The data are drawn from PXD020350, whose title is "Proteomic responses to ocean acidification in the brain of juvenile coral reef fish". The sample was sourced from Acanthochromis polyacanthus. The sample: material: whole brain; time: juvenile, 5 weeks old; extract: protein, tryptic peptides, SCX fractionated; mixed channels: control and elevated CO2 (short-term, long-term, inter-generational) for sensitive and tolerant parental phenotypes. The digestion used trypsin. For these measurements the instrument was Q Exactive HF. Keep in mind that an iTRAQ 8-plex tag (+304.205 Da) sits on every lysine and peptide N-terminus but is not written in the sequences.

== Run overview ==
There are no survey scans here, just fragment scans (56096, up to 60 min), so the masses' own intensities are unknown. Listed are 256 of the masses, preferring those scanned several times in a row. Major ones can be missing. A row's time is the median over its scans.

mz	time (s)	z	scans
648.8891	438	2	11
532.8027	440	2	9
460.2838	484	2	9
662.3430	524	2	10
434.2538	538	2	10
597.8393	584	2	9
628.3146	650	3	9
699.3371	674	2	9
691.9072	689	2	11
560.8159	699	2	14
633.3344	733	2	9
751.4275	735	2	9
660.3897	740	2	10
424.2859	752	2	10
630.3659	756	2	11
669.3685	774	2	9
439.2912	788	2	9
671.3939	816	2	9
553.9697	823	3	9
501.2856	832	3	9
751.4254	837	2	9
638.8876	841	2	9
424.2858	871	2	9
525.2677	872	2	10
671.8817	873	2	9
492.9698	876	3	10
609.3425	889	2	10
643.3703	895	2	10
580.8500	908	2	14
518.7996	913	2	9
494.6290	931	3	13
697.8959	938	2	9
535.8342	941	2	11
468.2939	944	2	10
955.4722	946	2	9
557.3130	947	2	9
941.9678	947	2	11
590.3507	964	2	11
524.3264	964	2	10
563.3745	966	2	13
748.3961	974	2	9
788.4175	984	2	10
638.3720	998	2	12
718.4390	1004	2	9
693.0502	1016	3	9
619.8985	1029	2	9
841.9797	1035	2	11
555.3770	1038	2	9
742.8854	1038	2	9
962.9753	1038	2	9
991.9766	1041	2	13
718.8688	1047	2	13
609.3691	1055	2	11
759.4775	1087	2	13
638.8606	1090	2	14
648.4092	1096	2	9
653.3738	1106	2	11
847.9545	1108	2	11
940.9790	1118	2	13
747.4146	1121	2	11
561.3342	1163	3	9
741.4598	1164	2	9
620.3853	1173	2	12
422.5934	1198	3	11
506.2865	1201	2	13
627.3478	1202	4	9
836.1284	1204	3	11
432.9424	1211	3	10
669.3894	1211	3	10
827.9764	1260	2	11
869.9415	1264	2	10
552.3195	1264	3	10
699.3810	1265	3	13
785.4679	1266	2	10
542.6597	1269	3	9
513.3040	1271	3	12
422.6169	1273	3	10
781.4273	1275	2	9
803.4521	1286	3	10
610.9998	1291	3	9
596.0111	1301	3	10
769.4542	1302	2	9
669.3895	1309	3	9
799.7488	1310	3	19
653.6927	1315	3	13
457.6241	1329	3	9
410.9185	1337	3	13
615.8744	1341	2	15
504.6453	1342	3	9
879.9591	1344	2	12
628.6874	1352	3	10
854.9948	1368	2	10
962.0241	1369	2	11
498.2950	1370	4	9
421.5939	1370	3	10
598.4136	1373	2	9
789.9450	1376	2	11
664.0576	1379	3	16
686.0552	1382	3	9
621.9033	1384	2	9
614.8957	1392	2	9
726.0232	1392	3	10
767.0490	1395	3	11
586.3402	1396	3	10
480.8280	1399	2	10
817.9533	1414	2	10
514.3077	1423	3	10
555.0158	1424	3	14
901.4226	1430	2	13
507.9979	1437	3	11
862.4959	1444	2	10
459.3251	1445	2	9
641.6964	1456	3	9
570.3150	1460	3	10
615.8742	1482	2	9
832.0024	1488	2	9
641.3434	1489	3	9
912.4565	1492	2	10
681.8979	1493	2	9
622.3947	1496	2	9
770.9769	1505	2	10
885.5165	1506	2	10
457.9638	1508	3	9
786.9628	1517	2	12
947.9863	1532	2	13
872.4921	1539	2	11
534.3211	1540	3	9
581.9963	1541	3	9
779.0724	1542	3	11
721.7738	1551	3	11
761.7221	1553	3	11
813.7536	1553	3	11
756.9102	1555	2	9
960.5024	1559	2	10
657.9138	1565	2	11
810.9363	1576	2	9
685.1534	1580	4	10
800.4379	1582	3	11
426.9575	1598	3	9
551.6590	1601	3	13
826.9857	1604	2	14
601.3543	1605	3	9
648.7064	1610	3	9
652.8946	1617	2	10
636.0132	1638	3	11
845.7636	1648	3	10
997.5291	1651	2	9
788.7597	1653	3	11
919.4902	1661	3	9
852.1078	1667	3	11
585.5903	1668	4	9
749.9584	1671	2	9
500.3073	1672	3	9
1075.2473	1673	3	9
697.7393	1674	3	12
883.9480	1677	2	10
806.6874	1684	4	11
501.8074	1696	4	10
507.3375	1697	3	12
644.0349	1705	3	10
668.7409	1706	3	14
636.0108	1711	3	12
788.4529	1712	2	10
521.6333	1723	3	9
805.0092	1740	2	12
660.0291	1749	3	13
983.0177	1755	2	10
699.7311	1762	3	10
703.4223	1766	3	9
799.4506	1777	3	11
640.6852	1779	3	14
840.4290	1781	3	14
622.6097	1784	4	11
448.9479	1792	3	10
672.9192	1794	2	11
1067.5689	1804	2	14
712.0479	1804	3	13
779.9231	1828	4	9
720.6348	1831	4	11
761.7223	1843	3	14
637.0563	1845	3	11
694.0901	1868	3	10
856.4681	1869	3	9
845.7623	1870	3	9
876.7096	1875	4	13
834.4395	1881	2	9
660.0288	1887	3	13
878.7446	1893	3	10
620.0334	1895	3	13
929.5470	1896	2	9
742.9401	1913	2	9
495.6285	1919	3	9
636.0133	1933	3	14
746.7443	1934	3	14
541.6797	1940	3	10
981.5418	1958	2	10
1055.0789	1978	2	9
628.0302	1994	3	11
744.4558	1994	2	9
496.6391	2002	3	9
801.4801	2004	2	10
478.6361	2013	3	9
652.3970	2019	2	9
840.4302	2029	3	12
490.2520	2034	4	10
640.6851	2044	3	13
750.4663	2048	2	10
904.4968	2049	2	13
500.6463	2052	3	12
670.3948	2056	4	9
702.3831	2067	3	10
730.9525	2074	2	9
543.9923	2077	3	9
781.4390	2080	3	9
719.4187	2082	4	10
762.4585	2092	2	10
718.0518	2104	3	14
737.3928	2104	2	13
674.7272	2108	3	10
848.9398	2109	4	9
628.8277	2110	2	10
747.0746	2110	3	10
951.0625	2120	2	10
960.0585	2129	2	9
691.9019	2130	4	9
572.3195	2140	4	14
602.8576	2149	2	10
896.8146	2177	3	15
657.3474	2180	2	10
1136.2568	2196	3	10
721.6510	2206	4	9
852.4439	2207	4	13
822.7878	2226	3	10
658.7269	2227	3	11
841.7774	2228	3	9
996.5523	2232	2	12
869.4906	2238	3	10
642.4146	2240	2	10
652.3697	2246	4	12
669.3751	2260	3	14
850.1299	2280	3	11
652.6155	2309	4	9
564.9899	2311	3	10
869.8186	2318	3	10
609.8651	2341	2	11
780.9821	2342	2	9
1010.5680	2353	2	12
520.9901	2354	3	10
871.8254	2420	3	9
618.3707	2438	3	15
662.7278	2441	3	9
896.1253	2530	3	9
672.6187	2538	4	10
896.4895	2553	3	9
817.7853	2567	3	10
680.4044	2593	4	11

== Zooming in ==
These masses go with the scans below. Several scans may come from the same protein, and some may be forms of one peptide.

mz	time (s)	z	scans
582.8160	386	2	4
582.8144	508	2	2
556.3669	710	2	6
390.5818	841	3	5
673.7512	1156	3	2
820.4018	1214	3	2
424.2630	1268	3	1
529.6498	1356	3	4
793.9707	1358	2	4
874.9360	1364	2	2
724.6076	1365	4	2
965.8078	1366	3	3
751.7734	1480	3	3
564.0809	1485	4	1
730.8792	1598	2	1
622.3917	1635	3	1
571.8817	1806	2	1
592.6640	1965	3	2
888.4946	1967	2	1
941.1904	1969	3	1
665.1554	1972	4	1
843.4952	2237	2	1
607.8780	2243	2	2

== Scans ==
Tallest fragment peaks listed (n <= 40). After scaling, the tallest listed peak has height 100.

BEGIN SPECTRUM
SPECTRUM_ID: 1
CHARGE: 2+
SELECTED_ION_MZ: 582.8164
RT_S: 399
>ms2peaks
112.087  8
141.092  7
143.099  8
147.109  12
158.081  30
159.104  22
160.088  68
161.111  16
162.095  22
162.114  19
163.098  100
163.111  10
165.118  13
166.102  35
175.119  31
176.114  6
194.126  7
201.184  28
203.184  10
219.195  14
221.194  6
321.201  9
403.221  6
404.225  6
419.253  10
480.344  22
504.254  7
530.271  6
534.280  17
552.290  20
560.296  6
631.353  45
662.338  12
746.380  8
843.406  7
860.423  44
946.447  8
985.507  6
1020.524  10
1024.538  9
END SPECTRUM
Proposed peptide: NDGAVAGTR
P(correct): 99%
Alternative assignments: n/a
Ions assigned:
R-NH3 immonium: 112.09
y1: 175.12
y4: 404.23
b1: 419.25
b2: 534.28
y7: 631.35
b4: 662.34
y8: 746.38

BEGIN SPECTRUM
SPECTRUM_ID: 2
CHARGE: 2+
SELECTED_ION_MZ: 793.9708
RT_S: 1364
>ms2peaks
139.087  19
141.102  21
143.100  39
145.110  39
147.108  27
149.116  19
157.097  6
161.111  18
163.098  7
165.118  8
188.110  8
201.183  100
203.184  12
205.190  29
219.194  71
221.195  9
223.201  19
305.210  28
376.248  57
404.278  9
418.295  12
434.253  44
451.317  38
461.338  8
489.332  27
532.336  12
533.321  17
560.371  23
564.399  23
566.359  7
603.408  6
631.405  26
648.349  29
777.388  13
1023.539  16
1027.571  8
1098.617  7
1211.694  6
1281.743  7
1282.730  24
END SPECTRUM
Proposed peptide: ALAAGGYDLK
P(correct): 99%
Alternative assignments: n/a
Ions assigned:
cleaved tag: 305.21
b1: 376.25
y1: 451.32
a2: 461.34
b2: 489.33
b3: 560.37
y2: 564.40
a4: 603.41
b4: 631.41
b8: 1023.54
y7: 1027.57
y8: 1098.62
y9: 1211.69

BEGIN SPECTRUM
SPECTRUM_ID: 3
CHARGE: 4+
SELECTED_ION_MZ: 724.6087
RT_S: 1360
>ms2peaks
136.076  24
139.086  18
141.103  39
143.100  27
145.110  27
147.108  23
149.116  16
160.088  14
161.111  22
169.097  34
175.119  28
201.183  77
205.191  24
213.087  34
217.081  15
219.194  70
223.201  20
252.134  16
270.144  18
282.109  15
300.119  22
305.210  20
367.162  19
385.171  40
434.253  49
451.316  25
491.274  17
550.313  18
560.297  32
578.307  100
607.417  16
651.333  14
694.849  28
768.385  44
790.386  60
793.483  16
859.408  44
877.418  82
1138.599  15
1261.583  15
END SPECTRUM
Proposed peptide: EGSPDSPATDVFSYSEEGEKR
P(correct): 99%
Alternative assignments: n/a
Ions assigned:
Y immonium: 136.08
internal PA-CO: 141.10
internal PA: 169.10
y1: 175.12
internal PD: 213.09
internal TD: 217.08
internal PAT-H2O: 252.13
internal PAT: 270.14
internal SPD-H2O: 282.11
internal SPD: 300.12
cleaved tag: 305.21
internal PATD: 385.17
b1: 434.25
b2: 491.27
a3: 550.31
b3-H2O: 560.30
b3: 578.31
y2: 607.42
y8(2+): 651.33
y9(2+): 694.85
y10(2+): 768.39
b5: 790.39
y4: 793.48
b6-H2O: 859.41
b6: 877.42
y7: 1138.60
b10: 1261.58

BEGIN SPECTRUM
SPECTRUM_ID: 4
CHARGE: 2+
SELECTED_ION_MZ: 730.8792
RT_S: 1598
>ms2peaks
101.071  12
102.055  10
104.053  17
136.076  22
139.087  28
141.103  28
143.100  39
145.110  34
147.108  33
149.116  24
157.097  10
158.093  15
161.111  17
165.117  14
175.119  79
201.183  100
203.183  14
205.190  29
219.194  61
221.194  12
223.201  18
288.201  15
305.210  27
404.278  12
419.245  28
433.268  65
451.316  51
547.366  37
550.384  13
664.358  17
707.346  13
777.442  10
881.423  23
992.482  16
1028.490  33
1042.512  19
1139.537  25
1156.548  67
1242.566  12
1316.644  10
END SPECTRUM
Proposed peptide: QFTTMELMR
P(correct): 99%
Alternative assignments: n/a
Ions assigned:
Q immonium: 101.07
E immonium: 102.06
M immonium: 104.05
y1-NH3: 158.09
y1: 175.12
cleaved tag: 305.21
y3: 419.25
b1: 433.27
b3-NH3: 664.36
y7: 881.42
y8: 1028.49
b6: 1042.51

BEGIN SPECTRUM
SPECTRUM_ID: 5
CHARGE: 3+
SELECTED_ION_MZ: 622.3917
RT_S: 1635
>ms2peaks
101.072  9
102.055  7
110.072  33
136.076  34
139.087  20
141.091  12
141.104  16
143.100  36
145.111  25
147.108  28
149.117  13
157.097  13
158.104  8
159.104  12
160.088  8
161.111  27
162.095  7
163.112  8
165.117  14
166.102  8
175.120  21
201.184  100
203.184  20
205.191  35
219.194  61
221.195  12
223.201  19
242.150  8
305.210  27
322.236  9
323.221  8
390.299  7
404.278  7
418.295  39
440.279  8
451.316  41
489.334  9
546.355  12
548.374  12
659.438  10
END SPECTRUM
Proposed peptide: LAGIINFQRPK
P(correct): 99%
Alternative assignments: n/a
Ions assigned:
Q immonium: 101.07
cleaved tag: 305.21
a1: 390.30
b1: 418.30
y1: 451.32
b2: 489.33
b3: 546.36
y2: 548.37
b4: 659.44

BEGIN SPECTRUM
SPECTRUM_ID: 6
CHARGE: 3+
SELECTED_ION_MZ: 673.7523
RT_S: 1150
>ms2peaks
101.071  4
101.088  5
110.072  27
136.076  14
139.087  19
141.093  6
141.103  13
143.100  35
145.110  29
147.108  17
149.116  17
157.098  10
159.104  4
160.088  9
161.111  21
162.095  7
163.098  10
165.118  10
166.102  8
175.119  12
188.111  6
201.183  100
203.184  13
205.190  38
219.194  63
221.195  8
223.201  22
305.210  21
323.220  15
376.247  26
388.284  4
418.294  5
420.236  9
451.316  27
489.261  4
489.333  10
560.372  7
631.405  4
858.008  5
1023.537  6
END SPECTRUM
Relative to scan 2, this peptide measures about 432.31 Da heavier. Recurring here: that scan's b1, b2, b3, b4, b8 and y1.
Proposed peptide: ALAAGGYDLKK
P(correct): 90%
Alternative assignments: n/a
Ions assigned:
Y immonium: 136.08
cleaved tag: 305.21
b1: 376.25
y1: 451.32
b2: 489.33
b3: 560.37
b4: 631.41
b8: 1023.54

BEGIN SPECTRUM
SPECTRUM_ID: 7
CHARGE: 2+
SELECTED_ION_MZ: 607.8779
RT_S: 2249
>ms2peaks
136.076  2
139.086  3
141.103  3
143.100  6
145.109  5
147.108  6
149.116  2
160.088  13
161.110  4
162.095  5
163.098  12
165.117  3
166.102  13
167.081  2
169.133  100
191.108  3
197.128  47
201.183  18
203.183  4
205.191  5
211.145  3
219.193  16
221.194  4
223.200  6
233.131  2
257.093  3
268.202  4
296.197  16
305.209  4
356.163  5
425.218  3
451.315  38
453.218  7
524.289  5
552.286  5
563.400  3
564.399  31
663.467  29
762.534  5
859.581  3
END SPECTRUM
Proposed peptide: none found

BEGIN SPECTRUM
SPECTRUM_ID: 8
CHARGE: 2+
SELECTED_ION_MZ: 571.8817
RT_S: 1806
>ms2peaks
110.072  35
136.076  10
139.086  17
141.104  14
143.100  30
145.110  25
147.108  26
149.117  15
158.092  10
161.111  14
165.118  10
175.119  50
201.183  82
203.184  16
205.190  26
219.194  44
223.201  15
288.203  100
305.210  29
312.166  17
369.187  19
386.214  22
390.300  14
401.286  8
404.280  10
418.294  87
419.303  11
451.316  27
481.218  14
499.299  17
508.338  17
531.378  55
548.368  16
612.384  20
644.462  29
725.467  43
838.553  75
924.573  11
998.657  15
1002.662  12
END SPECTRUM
Proposed peptide: LLLLGPGR
P(correct): 99%
Alternative assignments: n/a
Ions assigned:
y1-NH3: 158.09
y1: 175.12
cleaved tag: 305.21
y3-NH3: 312.17
y4-NH3: 369.19
y4: 386.21
a1: 390.30
b1: 418.29
y5: 499.30
b2: 531.38
y6: 612.38
b3: 644.46
y7: 725.47

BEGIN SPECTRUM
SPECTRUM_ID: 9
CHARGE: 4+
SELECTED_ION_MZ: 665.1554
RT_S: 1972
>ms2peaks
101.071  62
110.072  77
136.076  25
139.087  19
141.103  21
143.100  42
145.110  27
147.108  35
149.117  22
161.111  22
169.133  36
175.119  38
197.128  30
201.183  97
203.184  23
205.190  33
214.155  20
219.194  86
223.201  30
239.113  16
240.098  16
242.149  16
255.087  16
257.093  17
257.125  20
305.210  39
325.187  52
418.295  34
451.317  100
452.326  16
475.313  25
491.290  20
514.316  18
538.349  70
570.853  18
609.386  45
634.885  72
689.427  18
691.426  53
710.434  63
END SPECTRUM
Proposed peptide: LRDPLQLQLPVQQLTASK at M+1
P(correct): 95%
Alternative assignments: n/a
Ions assigned:
Q immonium: 101.07
cleaved tag: 305.21
internal PVQ: 325.19
b1: 418.30
y1: 451.32
b6(2+): 514.32
y2: 538.35
b7(2+): 570.85
y3: 609.39
b8(2+): 634.89
b3: 689.43
b9(2+): 691.43
y4: 710.43

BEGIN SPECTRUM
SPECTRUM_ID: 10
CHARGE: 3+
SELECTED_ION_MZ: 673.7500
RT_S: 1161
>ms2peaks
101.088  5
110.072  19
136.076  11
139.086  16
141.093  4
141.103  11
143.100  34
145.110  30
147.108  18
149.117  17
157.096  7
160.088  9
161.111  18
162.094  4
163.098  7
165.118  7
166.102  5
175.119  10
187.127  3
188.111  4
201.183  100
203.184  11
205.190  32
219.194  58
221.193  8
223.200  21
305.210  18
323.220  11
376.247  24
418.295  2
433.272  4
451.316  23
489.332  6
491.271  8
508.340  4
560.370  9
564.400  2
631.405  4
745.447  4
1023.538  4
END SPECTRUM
Same precursor as scan 6 and at about the same time. The peaks in common include scan 6's b1, b2, b3, b4, b8 and y1.
Proposed peptide: ALAAGGYDLKK
P(correct): 90%
Alternative assignments: n/a
Ions assigned:
Y immonium: 136.08
cleaved tag: 305.21
b1: 376.25
y1: 451.32
b2: 489.33
b3: 560.37
b4: 631.41
b6: 745.45
b8: 1023.54

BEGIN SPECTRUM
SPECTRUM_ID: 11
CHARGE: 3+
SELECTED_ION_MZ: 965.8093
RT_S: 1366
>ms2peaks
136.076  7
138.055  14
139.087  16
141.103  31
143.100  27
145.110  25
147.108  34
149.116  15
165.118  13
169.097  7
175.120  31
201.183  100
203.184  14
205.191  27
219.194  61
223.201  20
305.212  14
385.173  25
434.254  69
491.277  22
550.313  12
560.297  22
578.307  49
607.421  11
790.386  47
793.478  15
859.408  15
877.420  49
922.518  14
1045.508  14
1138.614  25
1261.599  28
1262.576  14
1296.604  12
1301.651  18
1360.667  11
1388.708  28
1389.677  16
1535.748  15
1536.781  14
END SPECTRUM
Same neutral mass as scan 3, at another charge and at about the same time. Recurring here: that scan's b3, b5, b6, b10, y1, y2, y4 and y7.
Proposed peptide: EGSPDSPATDVFSYSEEGEKR
P(correct): 99%
Alternative assignments: n/a
Ions assigned:
Y immonium: 136.08
internal PA-CO: 141.10
internal PA: 169.10
y1: 175.12
cleaved tag: 305.21
internal PATD: 385.17
b1: 434.25
b2: 491.28
a3: 550.31
b3-H2O: 560.30
b3: 578.31
y2: 607.42
b5: 790.39
y4: 793.48
b6-H2O: 859.41
b6: 877.42
y5: 922.52
b8: 1045.51
y7: 1138.61
b10: 1261.60
y8: 1301.65
b11: 1360.67
y9: 1388.71
y10: 1535.75

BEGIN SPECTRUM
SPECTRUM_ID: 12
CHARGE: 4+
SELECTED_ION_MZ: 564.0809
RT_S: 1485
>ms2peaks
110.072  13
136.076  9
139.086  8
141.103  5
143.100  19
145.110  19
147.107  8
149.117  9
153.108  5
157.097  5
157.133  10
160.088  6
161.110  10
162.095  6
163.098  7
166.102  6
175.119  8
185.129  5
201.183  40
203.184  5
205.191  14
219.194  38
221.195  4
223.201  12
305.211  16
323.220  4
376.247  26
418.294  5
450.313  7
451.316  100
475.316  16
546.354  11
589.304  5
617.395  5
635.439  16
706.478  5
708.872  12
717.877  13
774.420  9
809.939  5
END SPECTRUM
Proposed peptide: AVAASSDRN(deam)GISLAALK
P(correct): 90%
Alternative assignments: n/a
Ions assigned:
internal LA-CO: 157.13
internal LA: 185.13
cleaved tag: 305.21
b1: 376.25
y1: 451.32
b2: 475.32
b3: 546.35
b9(2+): 589.30
b4: 617.40
y3: 635.44
y4: 706.48
b12-H2O(2+): 708.87
b12(2+): 717.88
b13(2+): 774.42
b14(2+): 809.94

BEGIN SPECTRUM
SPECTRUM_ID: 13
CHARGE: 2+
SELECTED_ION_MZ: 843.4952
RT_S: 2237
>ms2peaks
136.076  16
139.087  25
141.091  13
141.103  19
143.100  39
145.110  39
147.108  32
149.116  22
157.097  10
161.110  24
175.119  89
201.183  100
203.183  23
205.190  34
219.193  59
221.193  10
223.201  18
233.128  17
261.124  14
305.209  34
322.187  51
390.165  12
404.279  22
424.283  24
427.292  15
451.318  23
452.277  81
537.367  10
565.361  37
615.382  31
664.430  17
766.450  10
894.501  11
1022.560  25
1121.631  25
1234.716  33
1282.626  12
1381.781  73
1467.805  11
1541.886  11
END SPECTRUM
Proposed peptide: FLVQQLYTTLR
P(correct): 99%
Alternative assignments: n/a
Ions assigned:
Y immonium: 136.08
y1: 175.12
cleaved tag: 305.21
a1: 424.28
b1: 452.28
a2: 537.37
b2: 565.36
b3: 664.43
y6: 766.45
y7: 894.50
y8: 1022.56
y9: 1121.63
y10: 1234.72
b9-NH3: 1381.78

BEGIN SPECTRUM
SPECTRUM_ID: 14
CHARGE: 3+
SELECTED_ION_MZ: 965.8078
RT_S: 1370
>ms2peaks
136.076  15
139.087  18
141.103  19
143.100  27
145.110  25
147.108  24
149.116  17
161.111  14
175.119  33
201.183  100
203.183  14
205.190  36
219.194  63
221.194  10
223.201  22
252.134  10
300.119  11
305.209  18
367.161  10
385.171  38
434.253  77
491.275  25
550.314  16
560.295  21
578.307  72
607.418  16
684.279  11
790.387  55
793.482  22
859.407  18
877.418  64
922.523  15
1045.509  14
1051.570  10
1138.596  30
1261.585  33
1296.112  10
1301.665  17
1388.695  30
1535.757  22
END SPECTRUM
Same neutral mass as scan 3, in a different charge state and at about the same time. The peaks in common include scan 3's b3, b5, b6, b10, y1, y2, y4 and y7.
Proposed peptide: EGSPDSPATDVFSYSEEGEKR
P(correct): 99%
Alternative assignments: n/a
Ions assigned:
Y immonium: 136.08
y1: 175.12
internal SPD: 300.12
internal PATD: 385.17
b1: 434.25
b2: 491.28
a3: 550.31
b3-H2O: 560.30
b3: 578.31
y2: 607.42
b5: 790.39
y4: 793.48
b6-H2O: 859.41
b6: 877.42
y5: 922.52
b8: 1045.51
y6: 1051.57
y7: 1138.60
b10: 1261.59
y8: 1301.67
y9: 1388.70
y10: 1535.76

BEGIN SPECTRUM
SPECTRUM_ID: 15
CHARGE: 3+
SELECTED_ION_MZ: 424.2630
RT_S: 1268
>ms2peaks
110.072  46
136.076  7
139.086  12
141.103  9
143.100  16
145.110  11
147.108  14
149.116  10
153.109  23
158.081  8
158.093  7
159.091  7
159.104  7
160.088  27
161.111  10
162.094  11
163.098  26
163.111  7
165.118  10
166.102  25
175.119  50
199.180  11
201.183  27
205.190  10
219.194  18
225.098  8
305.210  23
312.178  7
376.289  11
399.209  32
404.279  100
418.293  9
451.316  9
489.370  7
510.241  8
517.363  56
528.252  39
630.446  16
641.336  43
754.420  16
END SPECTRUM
Proposed peptide: VLLLESHR
P(correct): 99%
Alternative assignments: n/a
Ions assigned:
H immonium: 110.07
y1-NH3: 158.09
y1: 175.12
internal SH: 225.10
cleaved tag: 305.21
y2: 312.18
a1: 376.29
y3: 399.21
b1: 404.28
a2: 489.37
y4-H2O: 510.24
b2: 517.36
y4: 528.25
b3: 630.45
y5: 641.34
y6: 754.42

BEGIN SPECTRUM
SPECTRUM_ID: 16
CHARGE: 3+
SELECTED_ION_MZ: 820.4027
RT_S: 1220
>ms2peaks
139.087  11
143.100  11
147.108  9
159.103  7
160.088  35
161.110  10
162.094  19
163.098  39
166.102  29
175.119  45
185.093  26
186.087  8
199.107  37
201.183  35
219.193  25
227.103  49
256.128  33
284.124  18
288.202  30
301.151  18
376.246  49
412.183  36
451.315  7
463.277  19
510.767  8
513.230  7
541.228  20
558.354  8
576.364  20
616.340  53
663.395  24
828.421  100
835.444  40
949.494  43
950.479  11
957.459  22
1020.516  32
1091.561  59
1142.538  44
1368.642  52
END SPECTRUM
Proposed peptide: ASLSGDNAAPEGQEPDAQELR
P(correct): 99%
Alternative assignments: n/a
Ions assigned:
y1: 175.12
internal NA: 186.09
internal PE-CO: 199.11
internal PE: 227.10
internal PEG: 284.12
y2: 288.20
b1: 376.25
internal PEGQ: 412.18
b2: 463.28
b3-H2O: 558.35
b3: 576.36
y5: 616.34
b4: 663.40
y7: 828.42
b6: 835.44
b7: 949.49
y8: 957.46
b8: 1020.52
b9: 1091.56
y10: 1142.54
y12: 1368.64

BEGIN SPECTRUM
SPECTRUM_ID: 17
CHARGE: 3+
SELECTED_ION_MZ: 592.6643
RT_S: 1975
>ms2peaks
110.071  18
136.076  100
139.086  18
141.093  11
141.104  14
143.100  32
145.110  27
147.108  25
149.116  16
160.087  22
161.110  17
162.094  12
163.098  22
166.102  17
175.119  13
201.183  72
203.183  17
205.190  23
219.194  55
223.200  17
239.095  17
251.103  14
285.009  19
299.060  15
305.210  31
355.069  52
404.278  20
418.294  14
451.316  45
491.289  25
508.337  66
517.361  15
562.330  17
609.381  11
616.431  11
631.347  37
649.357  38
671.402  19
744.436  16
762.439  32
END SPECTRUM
Proposed peptide: WASLVEDYGK
P(correct): 99%
Alternative assignments: n/a
Ions assigned:
Y immonium: 136.08
cleaved tag: 305.21
y1: 451.32
b1: 491.29
y2: 508.34
b2: 562.33
b3-H2O: 631.35
b3: 649.36
y3: 671.40
b4-H2O: 744.44
b4: 762.44

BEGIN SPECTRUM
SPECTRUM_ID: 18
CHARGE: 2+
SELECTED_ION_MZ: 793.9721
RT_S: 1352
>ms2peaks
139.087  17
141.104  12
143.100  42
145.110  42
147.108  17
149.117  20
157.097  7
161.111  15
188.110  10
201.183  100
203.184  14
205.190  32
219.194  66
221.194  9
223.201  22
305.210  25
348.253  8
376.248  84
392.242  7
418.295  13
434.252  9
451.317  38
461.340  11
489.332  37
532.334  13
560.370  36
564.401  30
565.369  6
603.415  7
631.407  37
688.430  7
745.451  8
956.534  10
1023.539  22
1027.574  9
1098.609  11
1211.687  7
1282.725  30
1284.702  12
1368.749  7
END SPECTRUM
The same precursor as scan 2 and at about the same time. Recurring here: that scan's b3, b4, b8, y1, y2, y7, y8 and y9.
Proposed peptide: ALAAGGYDLK
P(correct): 99%
Alternative assignments: n/a
Ions assigned:
cleaved tag: 305.21
a1: 348.25
b1: 376.25
y1: 451.32
a2: 461.34
b2: 489.33
b3: 560.37
y2: 564.40
a4: 603.42
b4: 631.41
b5: 688.43
b6: 745.45
y6: 956.53
b8: 1023.54
y7: 1027.57
y8: 1098.61
y9: 1211.69

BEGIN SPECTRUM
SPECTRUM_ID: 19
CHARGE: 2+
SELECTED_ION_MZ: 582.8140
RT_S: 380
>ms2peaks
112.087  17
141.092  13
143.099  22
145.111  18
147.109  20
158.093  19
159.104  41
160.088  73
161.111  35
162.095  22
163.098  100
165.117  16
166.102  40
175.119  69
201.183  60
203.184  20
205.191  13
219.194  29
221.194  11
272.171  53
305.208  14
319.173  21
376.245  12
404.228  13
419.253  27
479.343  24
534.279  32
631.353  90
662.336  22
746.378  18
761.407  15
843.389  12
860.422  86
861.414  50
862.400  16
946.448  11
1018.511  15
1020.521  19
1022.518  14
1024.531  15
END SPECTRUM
The same precursor as scan 1 and at about the same time. Shared peaks include that scan's b1, b2, b4, y1, y4, y7 and y8.
Proposed peptide: NDGAVAGTR
P(correct): 99%
Alternative assignments: n/a
Ions assigned:
R-NH3 immonium: 112.09
y1-NH3: 158.09
y1: 175.12
y4: 404.23
b1: 419.25
b2: 534.28
y7: 631.35
b4: 662.34
y8: 746.38
b5: 761.41

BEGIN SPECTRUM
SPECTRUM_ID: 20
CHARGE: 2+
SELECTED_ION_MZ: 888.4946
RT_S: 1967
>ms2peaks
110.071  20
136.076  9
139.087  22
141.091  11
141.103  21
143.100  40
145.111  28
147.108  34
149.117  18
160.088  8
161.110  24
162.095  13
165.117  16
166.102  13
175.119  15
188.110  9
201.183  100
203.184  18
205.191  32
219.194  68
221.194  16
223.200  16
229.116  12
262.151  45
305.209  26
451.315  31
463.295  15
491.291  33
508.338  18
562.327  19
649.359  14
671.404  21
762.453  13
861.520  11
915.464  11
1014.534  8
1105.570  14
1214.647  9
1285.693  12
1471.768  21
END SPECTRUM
The same neutral mass as scan 17, at another charge and at about the same time. The peaks in common include that scan's b1, b2, b3, b4, y1, y2 and y3.
Proposed peptide: WASLVEDYGK
P(correct): 99%
Alternative assignments: n/a
Ions assigned:
Y immonium: 136.08
cleaved tag: 305.21
y1: 451.32
a1: 463.30
b1: 491.29
y2: 508.34
b2: 562.33
b3: 649.36
y3: 671.40
b4: 762.45
b5: 861.52
y5: 915.46
y6: 1014.53
b7: 1105.57
y8: 1214.65
y9: 1285.69

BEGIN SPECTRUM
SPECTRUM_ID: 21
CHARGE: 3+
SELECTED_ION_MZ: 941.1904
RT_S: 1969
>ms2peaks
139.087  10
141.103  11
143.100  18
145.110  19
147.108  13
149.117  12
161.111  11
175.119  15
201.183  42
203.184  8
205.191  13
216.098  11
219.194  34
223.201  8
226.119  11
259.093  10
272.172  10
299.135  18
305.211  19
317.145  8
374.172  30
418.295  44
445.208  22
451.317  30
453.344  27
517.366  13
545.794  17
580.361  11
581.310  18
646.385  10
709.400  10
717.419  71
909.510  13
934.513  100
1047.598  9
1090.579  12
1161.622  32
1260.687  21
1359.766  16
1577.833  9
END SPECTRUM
Proposed peptide: no peptide assigned

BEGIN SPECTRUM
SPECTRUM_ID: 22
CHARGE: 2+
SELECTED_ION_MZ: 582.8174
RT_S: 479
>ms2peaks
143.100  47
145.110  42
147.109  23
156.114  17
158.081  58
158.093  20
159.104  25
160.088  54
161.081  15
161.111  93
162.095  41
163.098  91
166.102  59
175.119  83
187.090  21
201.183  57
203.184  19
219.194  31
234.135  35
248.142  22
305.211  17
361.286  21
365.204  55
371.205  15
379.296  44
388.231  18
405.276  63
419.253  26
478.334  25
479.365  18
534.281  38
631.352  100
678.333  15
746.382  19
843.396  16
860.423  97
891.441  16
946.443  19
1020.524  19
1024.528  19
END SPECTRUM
Proposed peptide: NDGSVGGVR
P(correct): 99%
Alternative assignments: n/a
Ions assigned:
y1-NH3: 158.09
y1: 175.12
cleaved tag: 305.21
y4-NH3: 371.21
y4: 388.23
b1: 419.25
b2: 534.28
y7: 631.35
b4: 678.33
y8: 746.38
b7: 891.44

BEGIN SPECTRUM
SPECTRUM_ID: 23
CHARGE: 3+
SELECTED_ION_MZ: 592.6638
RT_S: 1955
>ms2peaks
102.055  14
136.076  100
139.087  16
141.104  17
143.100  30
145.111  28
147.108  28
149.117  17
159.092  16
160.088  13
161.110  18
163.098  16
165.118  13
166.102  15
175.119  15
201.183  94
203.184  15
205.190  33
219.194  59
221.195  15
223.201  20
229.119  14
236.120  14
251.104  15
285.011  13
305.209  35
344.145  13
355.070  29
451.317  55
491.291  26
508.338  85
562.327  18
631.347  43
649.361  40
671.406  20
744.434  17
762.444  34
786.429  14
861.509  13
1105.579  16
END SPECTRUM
The same precursor as scan 17 and at about the same time. Shared peaks include that scan's b1, b2, b3, b4, y1, y2 and y3.
Proposed peptide: WASLVEDYGK
P(correct): 99%
Alternative assignments: n/a
Ions assigned:
E immonium: 102.06
Y immonium: 136.08
W immonium: 159.09
internal VE: 229.12
cleaved tag: 305.21
internal VED: 344.15
y1: 451.32
b1: 491.29
y2: 508.34
b2: 562.33
b3-H2O: 631.35
b3: 649.36
y3: 671.41
b4-H2O: 744.43
b4: 762.44
y4: 786.43
b5: 861.51
b7: 1105.58

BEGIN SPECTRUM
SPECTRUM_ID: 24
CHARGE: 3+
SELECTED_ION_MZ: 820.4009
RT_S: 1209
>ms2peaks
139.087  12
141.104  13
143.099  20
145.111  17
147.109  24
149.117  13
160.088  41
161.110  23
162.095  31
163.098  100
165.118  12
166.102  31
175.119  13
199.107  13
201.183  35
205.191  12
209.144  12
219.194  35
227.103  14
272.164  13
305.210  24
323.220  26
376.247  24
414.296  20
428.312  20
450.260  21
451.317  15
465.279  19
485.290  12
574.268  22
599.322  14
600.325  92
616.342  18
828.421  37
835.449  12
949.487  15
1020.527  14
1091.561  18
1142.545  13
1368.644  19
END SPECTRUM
The same precursor as scan 16 and at about the same time. Shared peaks include that scan's b7, b8, b9, y1, y5, y7, y10 and y12.
Proposed peptide: ASLSGDNAAPEGQEPDAQELR
P(correct): 90%
Alternative assignments: n/a
Ions assigned:
y1: 175.12
cleaved tag: 305.21
b1: 376.25
y5-NH3: 599.32
y5: 616.34
y7: 828.42
b6: 835.45
b7: 949.49
b8: 1020.53
b9: 1091.56
y10: 1142.55
y12: 1368.64

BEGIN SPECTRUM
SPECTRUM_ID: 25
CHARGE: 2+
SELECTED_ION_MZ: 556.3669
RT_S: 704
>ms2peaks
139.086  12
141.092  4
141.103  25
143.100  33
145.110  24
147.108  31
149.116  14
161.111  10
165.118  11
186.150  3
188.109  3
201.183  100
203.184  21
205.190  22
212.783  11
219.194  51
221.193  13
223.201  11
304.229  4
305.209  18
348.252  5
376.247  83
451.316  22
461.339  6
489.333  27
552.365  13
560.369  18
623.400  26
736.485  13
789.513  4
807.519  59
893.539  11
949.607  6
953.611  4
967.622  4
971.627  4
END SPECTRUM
Proposed peptide: unidentified

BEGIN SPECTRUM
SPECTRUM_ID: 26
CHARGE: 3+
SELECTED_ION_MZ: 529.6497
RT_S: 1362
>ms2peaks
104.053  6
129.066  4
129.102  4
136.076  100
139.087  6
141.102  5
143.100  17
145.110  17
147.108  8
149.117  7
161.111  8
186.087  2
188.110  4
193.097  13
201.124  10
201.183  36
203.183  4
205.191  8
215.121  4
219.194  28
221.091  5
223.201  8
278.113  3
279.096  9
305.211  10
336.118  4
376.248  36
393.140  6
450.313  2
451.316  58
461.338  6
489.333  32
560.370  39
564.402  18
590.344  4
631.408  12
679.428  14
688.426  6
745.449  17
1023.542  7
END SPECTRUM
The same neutral mass as scan 2, at another charge and at about the same time. Recurring here: scan 2's b1, b2, b3, b4, b8, y1 and y2.
Proposed peptide: ALAAGGYDLK
P(correct): 99%
Alternative assignments: n/a
Ions assigned:
internal AG: 129.07
Y immonium: 136.08
internal AGG: 186.09
internal GY-CO: 193.10
internal GY: 221.09
internal GGY: 278.11
internal YD: 279.10
cleaved tag: 305.21
internal GYD: 336.12
b1: 376.25
internal GGYD: 393.14
y1: 451.32
a2: 461.34
b2: 489.33
b3: 560.37
y2: 564.40
b4: 631.41
y3: 679.43
b5: 688.43
b6: 745.45
b8: 1023.54

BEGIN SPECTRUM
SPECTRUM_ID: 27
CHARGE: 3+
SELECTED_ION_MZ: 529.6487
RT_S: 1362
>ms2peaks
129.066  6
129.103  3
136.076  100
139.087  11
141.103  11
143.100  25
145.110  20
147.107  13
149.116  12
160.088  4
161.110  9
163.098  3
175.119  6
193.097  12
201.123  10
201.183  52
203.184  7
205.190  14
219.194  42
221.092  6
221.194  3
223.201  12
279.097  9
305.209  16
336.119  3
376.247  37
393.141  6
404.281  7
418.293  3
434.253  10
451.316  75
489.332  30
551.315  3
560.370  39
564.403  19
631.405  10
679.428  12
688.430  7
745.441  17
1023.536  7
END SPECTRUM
Same neutral mass as scan 2, at another charge and at about the same time. Recurring here: scan 2's b1, b2, b3, b4, b8, y1 and y2.
Proposed peptide: ALAAGGYDLK
P(correct): 99%
Alternative assignments: n/a
Ions assigned:
internal AG: 129.07
Y immonium: 136.08
internal GY-CO: 193.10
internal GY: 221.09
internal YD: 279.10
cleaved tag: 305.21
internal GYD: 336.12
b1: 376.25
internal GGYD: 393.14
y1: 451.32
b2: 489.33
b3: 560.37
y2: 564.40
b4: 631.41
y3: 679.43
b5: 688.43
b6: 745.44
b8: 1023.54

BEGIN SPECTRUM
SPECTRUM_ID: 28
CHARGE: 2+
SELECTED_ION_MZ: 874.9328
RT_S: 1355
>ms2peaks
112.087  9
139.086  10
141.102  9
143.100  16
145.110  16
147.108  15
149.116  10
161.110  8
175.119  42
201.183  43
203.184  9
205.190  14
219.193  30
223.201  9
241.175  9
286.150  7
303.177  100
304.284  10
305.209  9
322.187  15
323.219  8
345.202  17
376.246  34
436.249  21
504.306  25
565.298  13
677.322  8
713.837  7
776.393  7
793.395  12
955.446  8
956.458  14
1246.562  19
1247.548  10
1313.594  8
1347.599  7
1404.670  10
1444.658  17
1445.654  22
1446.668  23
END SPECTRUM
Proposed peptide: MEIDYSSTVDQR at M+1
P(correct): 99%
Alternative assignments: n/a
Ions assigned:
R-NH3 immonium: 112.09
y1: 175.12
y2-NH3: 286.15
y2: 303.18
cleaved tag: 305.21
b1: 436.25
b2: 565.30
b4: 793.40
y8: 955.45
b5: 956.46
b10: 1445.65
b10 13C: 1446.67

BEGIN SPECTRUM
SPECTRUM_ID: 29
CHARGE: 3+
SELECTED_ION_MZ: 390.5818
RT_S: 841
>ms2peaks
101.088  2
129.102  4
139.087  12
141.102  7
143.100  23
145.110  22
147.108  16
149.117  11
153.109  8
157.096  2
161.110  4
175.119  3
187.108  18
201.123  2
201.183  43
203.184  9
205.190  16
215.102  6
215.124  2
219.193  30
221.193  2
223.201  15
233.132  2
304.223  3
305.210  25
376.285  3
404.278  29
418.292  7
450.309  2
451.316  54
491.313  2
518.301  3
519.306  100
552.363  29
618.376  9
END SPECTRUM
Proposed peptide: unknown

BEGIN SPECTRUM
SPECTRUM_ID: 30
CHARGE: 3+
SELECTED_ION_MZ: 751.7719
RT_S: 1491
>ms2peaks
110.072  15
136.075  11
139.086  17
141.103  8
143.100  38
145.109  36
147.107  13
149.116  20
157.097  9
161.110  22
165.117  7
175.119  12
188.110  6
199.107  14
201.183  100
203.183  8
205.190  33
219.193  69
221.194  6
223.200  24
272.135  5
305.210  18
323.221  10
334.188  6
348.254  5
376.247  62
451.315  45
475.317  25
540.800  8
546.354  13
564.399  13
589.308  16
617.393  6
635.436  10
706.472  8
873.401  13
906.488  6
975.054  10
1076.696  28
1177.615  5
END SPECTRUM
The same neutral mass as scan 12, in a different charge state and at about the same time. Recurring here: that scan's b1, b2, b3, b4, b9(2+), y1, y3 and y4.
Proposed peptide: AVAASSDRN(deam)GISLAALK
P(correct): 98%
Alternative assignments: n/a
Ions assigned:
cleaved tag: 305.21
a1: 348.25
b1: 376.25
y1: 451.32
b2: 475.32
b3: 546.35
y2: 564.40
b9(2+): 589.31
b4: 617.39
y3: 635.44
y4: 706.47
b7: 906.49
y8: 1076.70
b9: 1177.62

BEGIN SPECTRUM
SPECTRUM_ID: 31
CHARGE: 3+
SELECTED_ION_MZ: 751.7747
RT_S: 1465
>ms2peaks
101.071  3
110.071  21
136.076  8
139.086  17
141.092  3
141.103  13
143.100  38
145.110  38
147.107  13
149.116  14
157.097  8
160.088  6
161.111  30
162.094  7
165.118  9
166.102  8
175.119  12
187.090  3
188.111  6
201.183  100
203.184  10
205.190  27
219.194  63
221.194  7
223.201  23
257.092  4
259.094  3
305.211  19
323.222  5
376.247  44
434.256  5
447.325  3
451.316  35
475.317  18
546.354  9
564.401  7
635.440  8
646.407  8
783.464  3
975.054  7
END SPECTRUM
Same neutral mass as scan 12, at another charge and at about the same time. Shared peaks include that scan's b1, b2, b3, y1 and y3.
Proposed peptide: AVAASSDRN(deam)GISLAALK
P(correct): 50%
Alternative assignments: AVAASSDRNGISLAALK at M+1, 20%
Ions assigned for the first candidate:
cleaved tag: 305.21
b1: 376.25
a2: 447.33
y1: 451.32
b2: 475.32
b3: 546.35
y2: 564.40
y3: 635.44

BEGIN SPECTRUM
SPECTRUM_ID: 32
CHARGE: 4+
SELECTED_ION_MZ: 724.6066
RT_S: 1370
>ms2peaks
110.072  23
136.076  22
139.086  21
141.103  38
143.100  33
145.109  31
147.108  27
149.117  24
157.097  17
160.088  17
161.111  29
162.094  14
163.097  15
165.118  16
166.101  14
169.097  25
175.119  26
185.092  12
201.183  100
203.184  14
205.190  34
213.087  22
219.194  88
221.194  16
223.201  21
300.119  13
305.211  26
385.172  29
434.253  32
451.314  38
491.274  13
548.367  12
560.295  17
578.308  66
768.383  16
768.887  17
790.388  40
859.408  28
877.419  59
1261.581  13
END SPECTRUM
Same neutral mass as scan 14, in a different charge state and at about the same time. Shared peaks include that scan's b1, b2, b3, b5, b6, b10 and y1.
Proposed peptide: EGSPDSPATDVFSYSEEGEKR
P(correct): 90%
Alternative assignments: n/a
Ions assigned:
Y immonium: 136.08
y1: 175.12
internal SPD: 300.12
cleaved tag: 305.21
internal PATD: 385.17
b1: 434.25
b2: 491.27
b3-H2O: 560.30
b3: 578.31
y10(2+): 768.38
y10(2+) 13C: 768.89
b5: 790.39
b6-H2O: 859.41
b6: 877.42
b10: 1261.58

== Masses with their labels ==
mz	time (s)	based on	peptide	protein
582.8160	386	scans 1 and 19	NDGAVAGTR	CAP-GLY domain containing linker protein 2 (A0A3Q1FCF1)
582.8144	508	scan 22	NDGSVGGVR	CAP-GLY domain containing linker protein 2 (A0A3Q1FCF1)
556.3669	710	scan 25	no label	-
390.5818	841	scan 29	no label	-
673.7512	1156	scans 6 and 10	ALAAGGYDLKK	Si:ch211-103n10.5 (A0A3Q1EYA2)
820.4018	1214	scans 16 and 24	ASLSGDNAAPEGQEPDAQELR	CAP-GLY domain containing linker protein 2 (A0A3Q1FCF1)
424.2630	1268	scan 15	VLLLESHR	CAP-GLY domain containing linker protein 2 (A0A3Q1FCF1)
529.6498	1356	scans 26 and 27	ALAAGGYDLK	Si:ch211-103n10.5 (A0A3Q1EYA2)
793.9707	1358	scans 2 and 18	ALAAGGYDLK	Si:ch211-103n10.5 (A0A3Q1EYA2)
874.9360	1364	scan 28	MEIDYSSTVDQR at M+1	26S proteasome non-ATPase regulatory subunit 12 (A0A3Q1FXJ6)
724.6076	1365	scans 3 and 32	EGSPDSPATDVFSYSEEGEKR	26S proteasome non-ATPase regulatory subunit 12 (A0A3Q1FXJ6)
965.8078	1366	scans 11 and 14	EGSPDSPATDVFSYSEEGEKR	26S proteasome non-ATPase regulatory subunit 12 (A0A3Q1FXJ6)
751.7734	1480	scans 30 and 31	AVAASSDRN(deam)GISLAALK	Si:ch211-103n10.5 (A0A3Q1EYA2)
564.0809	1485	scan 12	AVAASSDRN(deam)GISLAALK	Si:ch211-103n10.5 (A0A3Q1EYA2)
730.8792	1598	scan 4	QFTTMELMR	26S proteasome non-ATPase regulatory subunit 12 (A0A3Q1FXJ6)
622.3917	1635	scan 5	LAGIINFQRPK	26S proteasome non-ATPase regulatory subunit 12 (A0A3Q1FXJ6)
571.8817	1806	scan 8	LLLLGPGR	CAP-GLY domain containing linker protein 2 (A0A3Q1FCF1)
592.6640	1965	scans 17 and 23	WASLVEDYGK	26S proteasome non-ATPase regulatory subunit 12 (A0A3Q1FXJ6)
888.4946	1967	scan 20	WASLVEDYGK	26S proteasome non-ATPase regulatory subunit 12 (A0A3Q1FXJ6)
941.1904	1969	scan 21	no label	-
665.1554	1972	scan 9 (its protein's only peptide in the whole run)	LRDPLQLQLPVQQLTASK at M+1	Calcium uniporter protein (A0A3Q1GWK2) (rests on one peptide)
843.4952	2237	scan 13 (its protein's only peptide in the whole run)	FLVQQLYTTLR	Calcium uniporter protein (A0A3Q1GWK2) (rests on one peptide)
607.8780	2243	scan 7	no label	-

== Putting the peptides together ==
- Scans 1, 8, 15, 16, 19, 22 and 24: 5 peptides of CAP-GLY domain containing linker protein 2 (A0A3Q1FCF1). These scans cover residues 102-110, 239-247, 621-641, 901-908 and 944-951 of its 1033 residues.
- Scans 2, 6, 10, 12, 18, 26, 27 and 30: 3 peptides of Si:ch211-103n10.5 (A0A3Q1EYA2). These scans cover residues 25-41 and 43-53 of its 171 residues. Scan 31 may belong here too.
- Scans 3, 4, 5, 11, 14, 17, 20, 23, 28 and 32: 5 peptides of 26S proteasome non-ATPase regulatory subunit 12 (A0A3Q1FXJ6). These scans cover residues 16-27, 308-326, 330-350 and 409-419 of its 456 residues.
- Scans 9 and 13: 2 peptides of Calcium uniporter protein (A0A3Q1GWK2). These scans cover residues 206-216 and 359-376 of its 377 residues.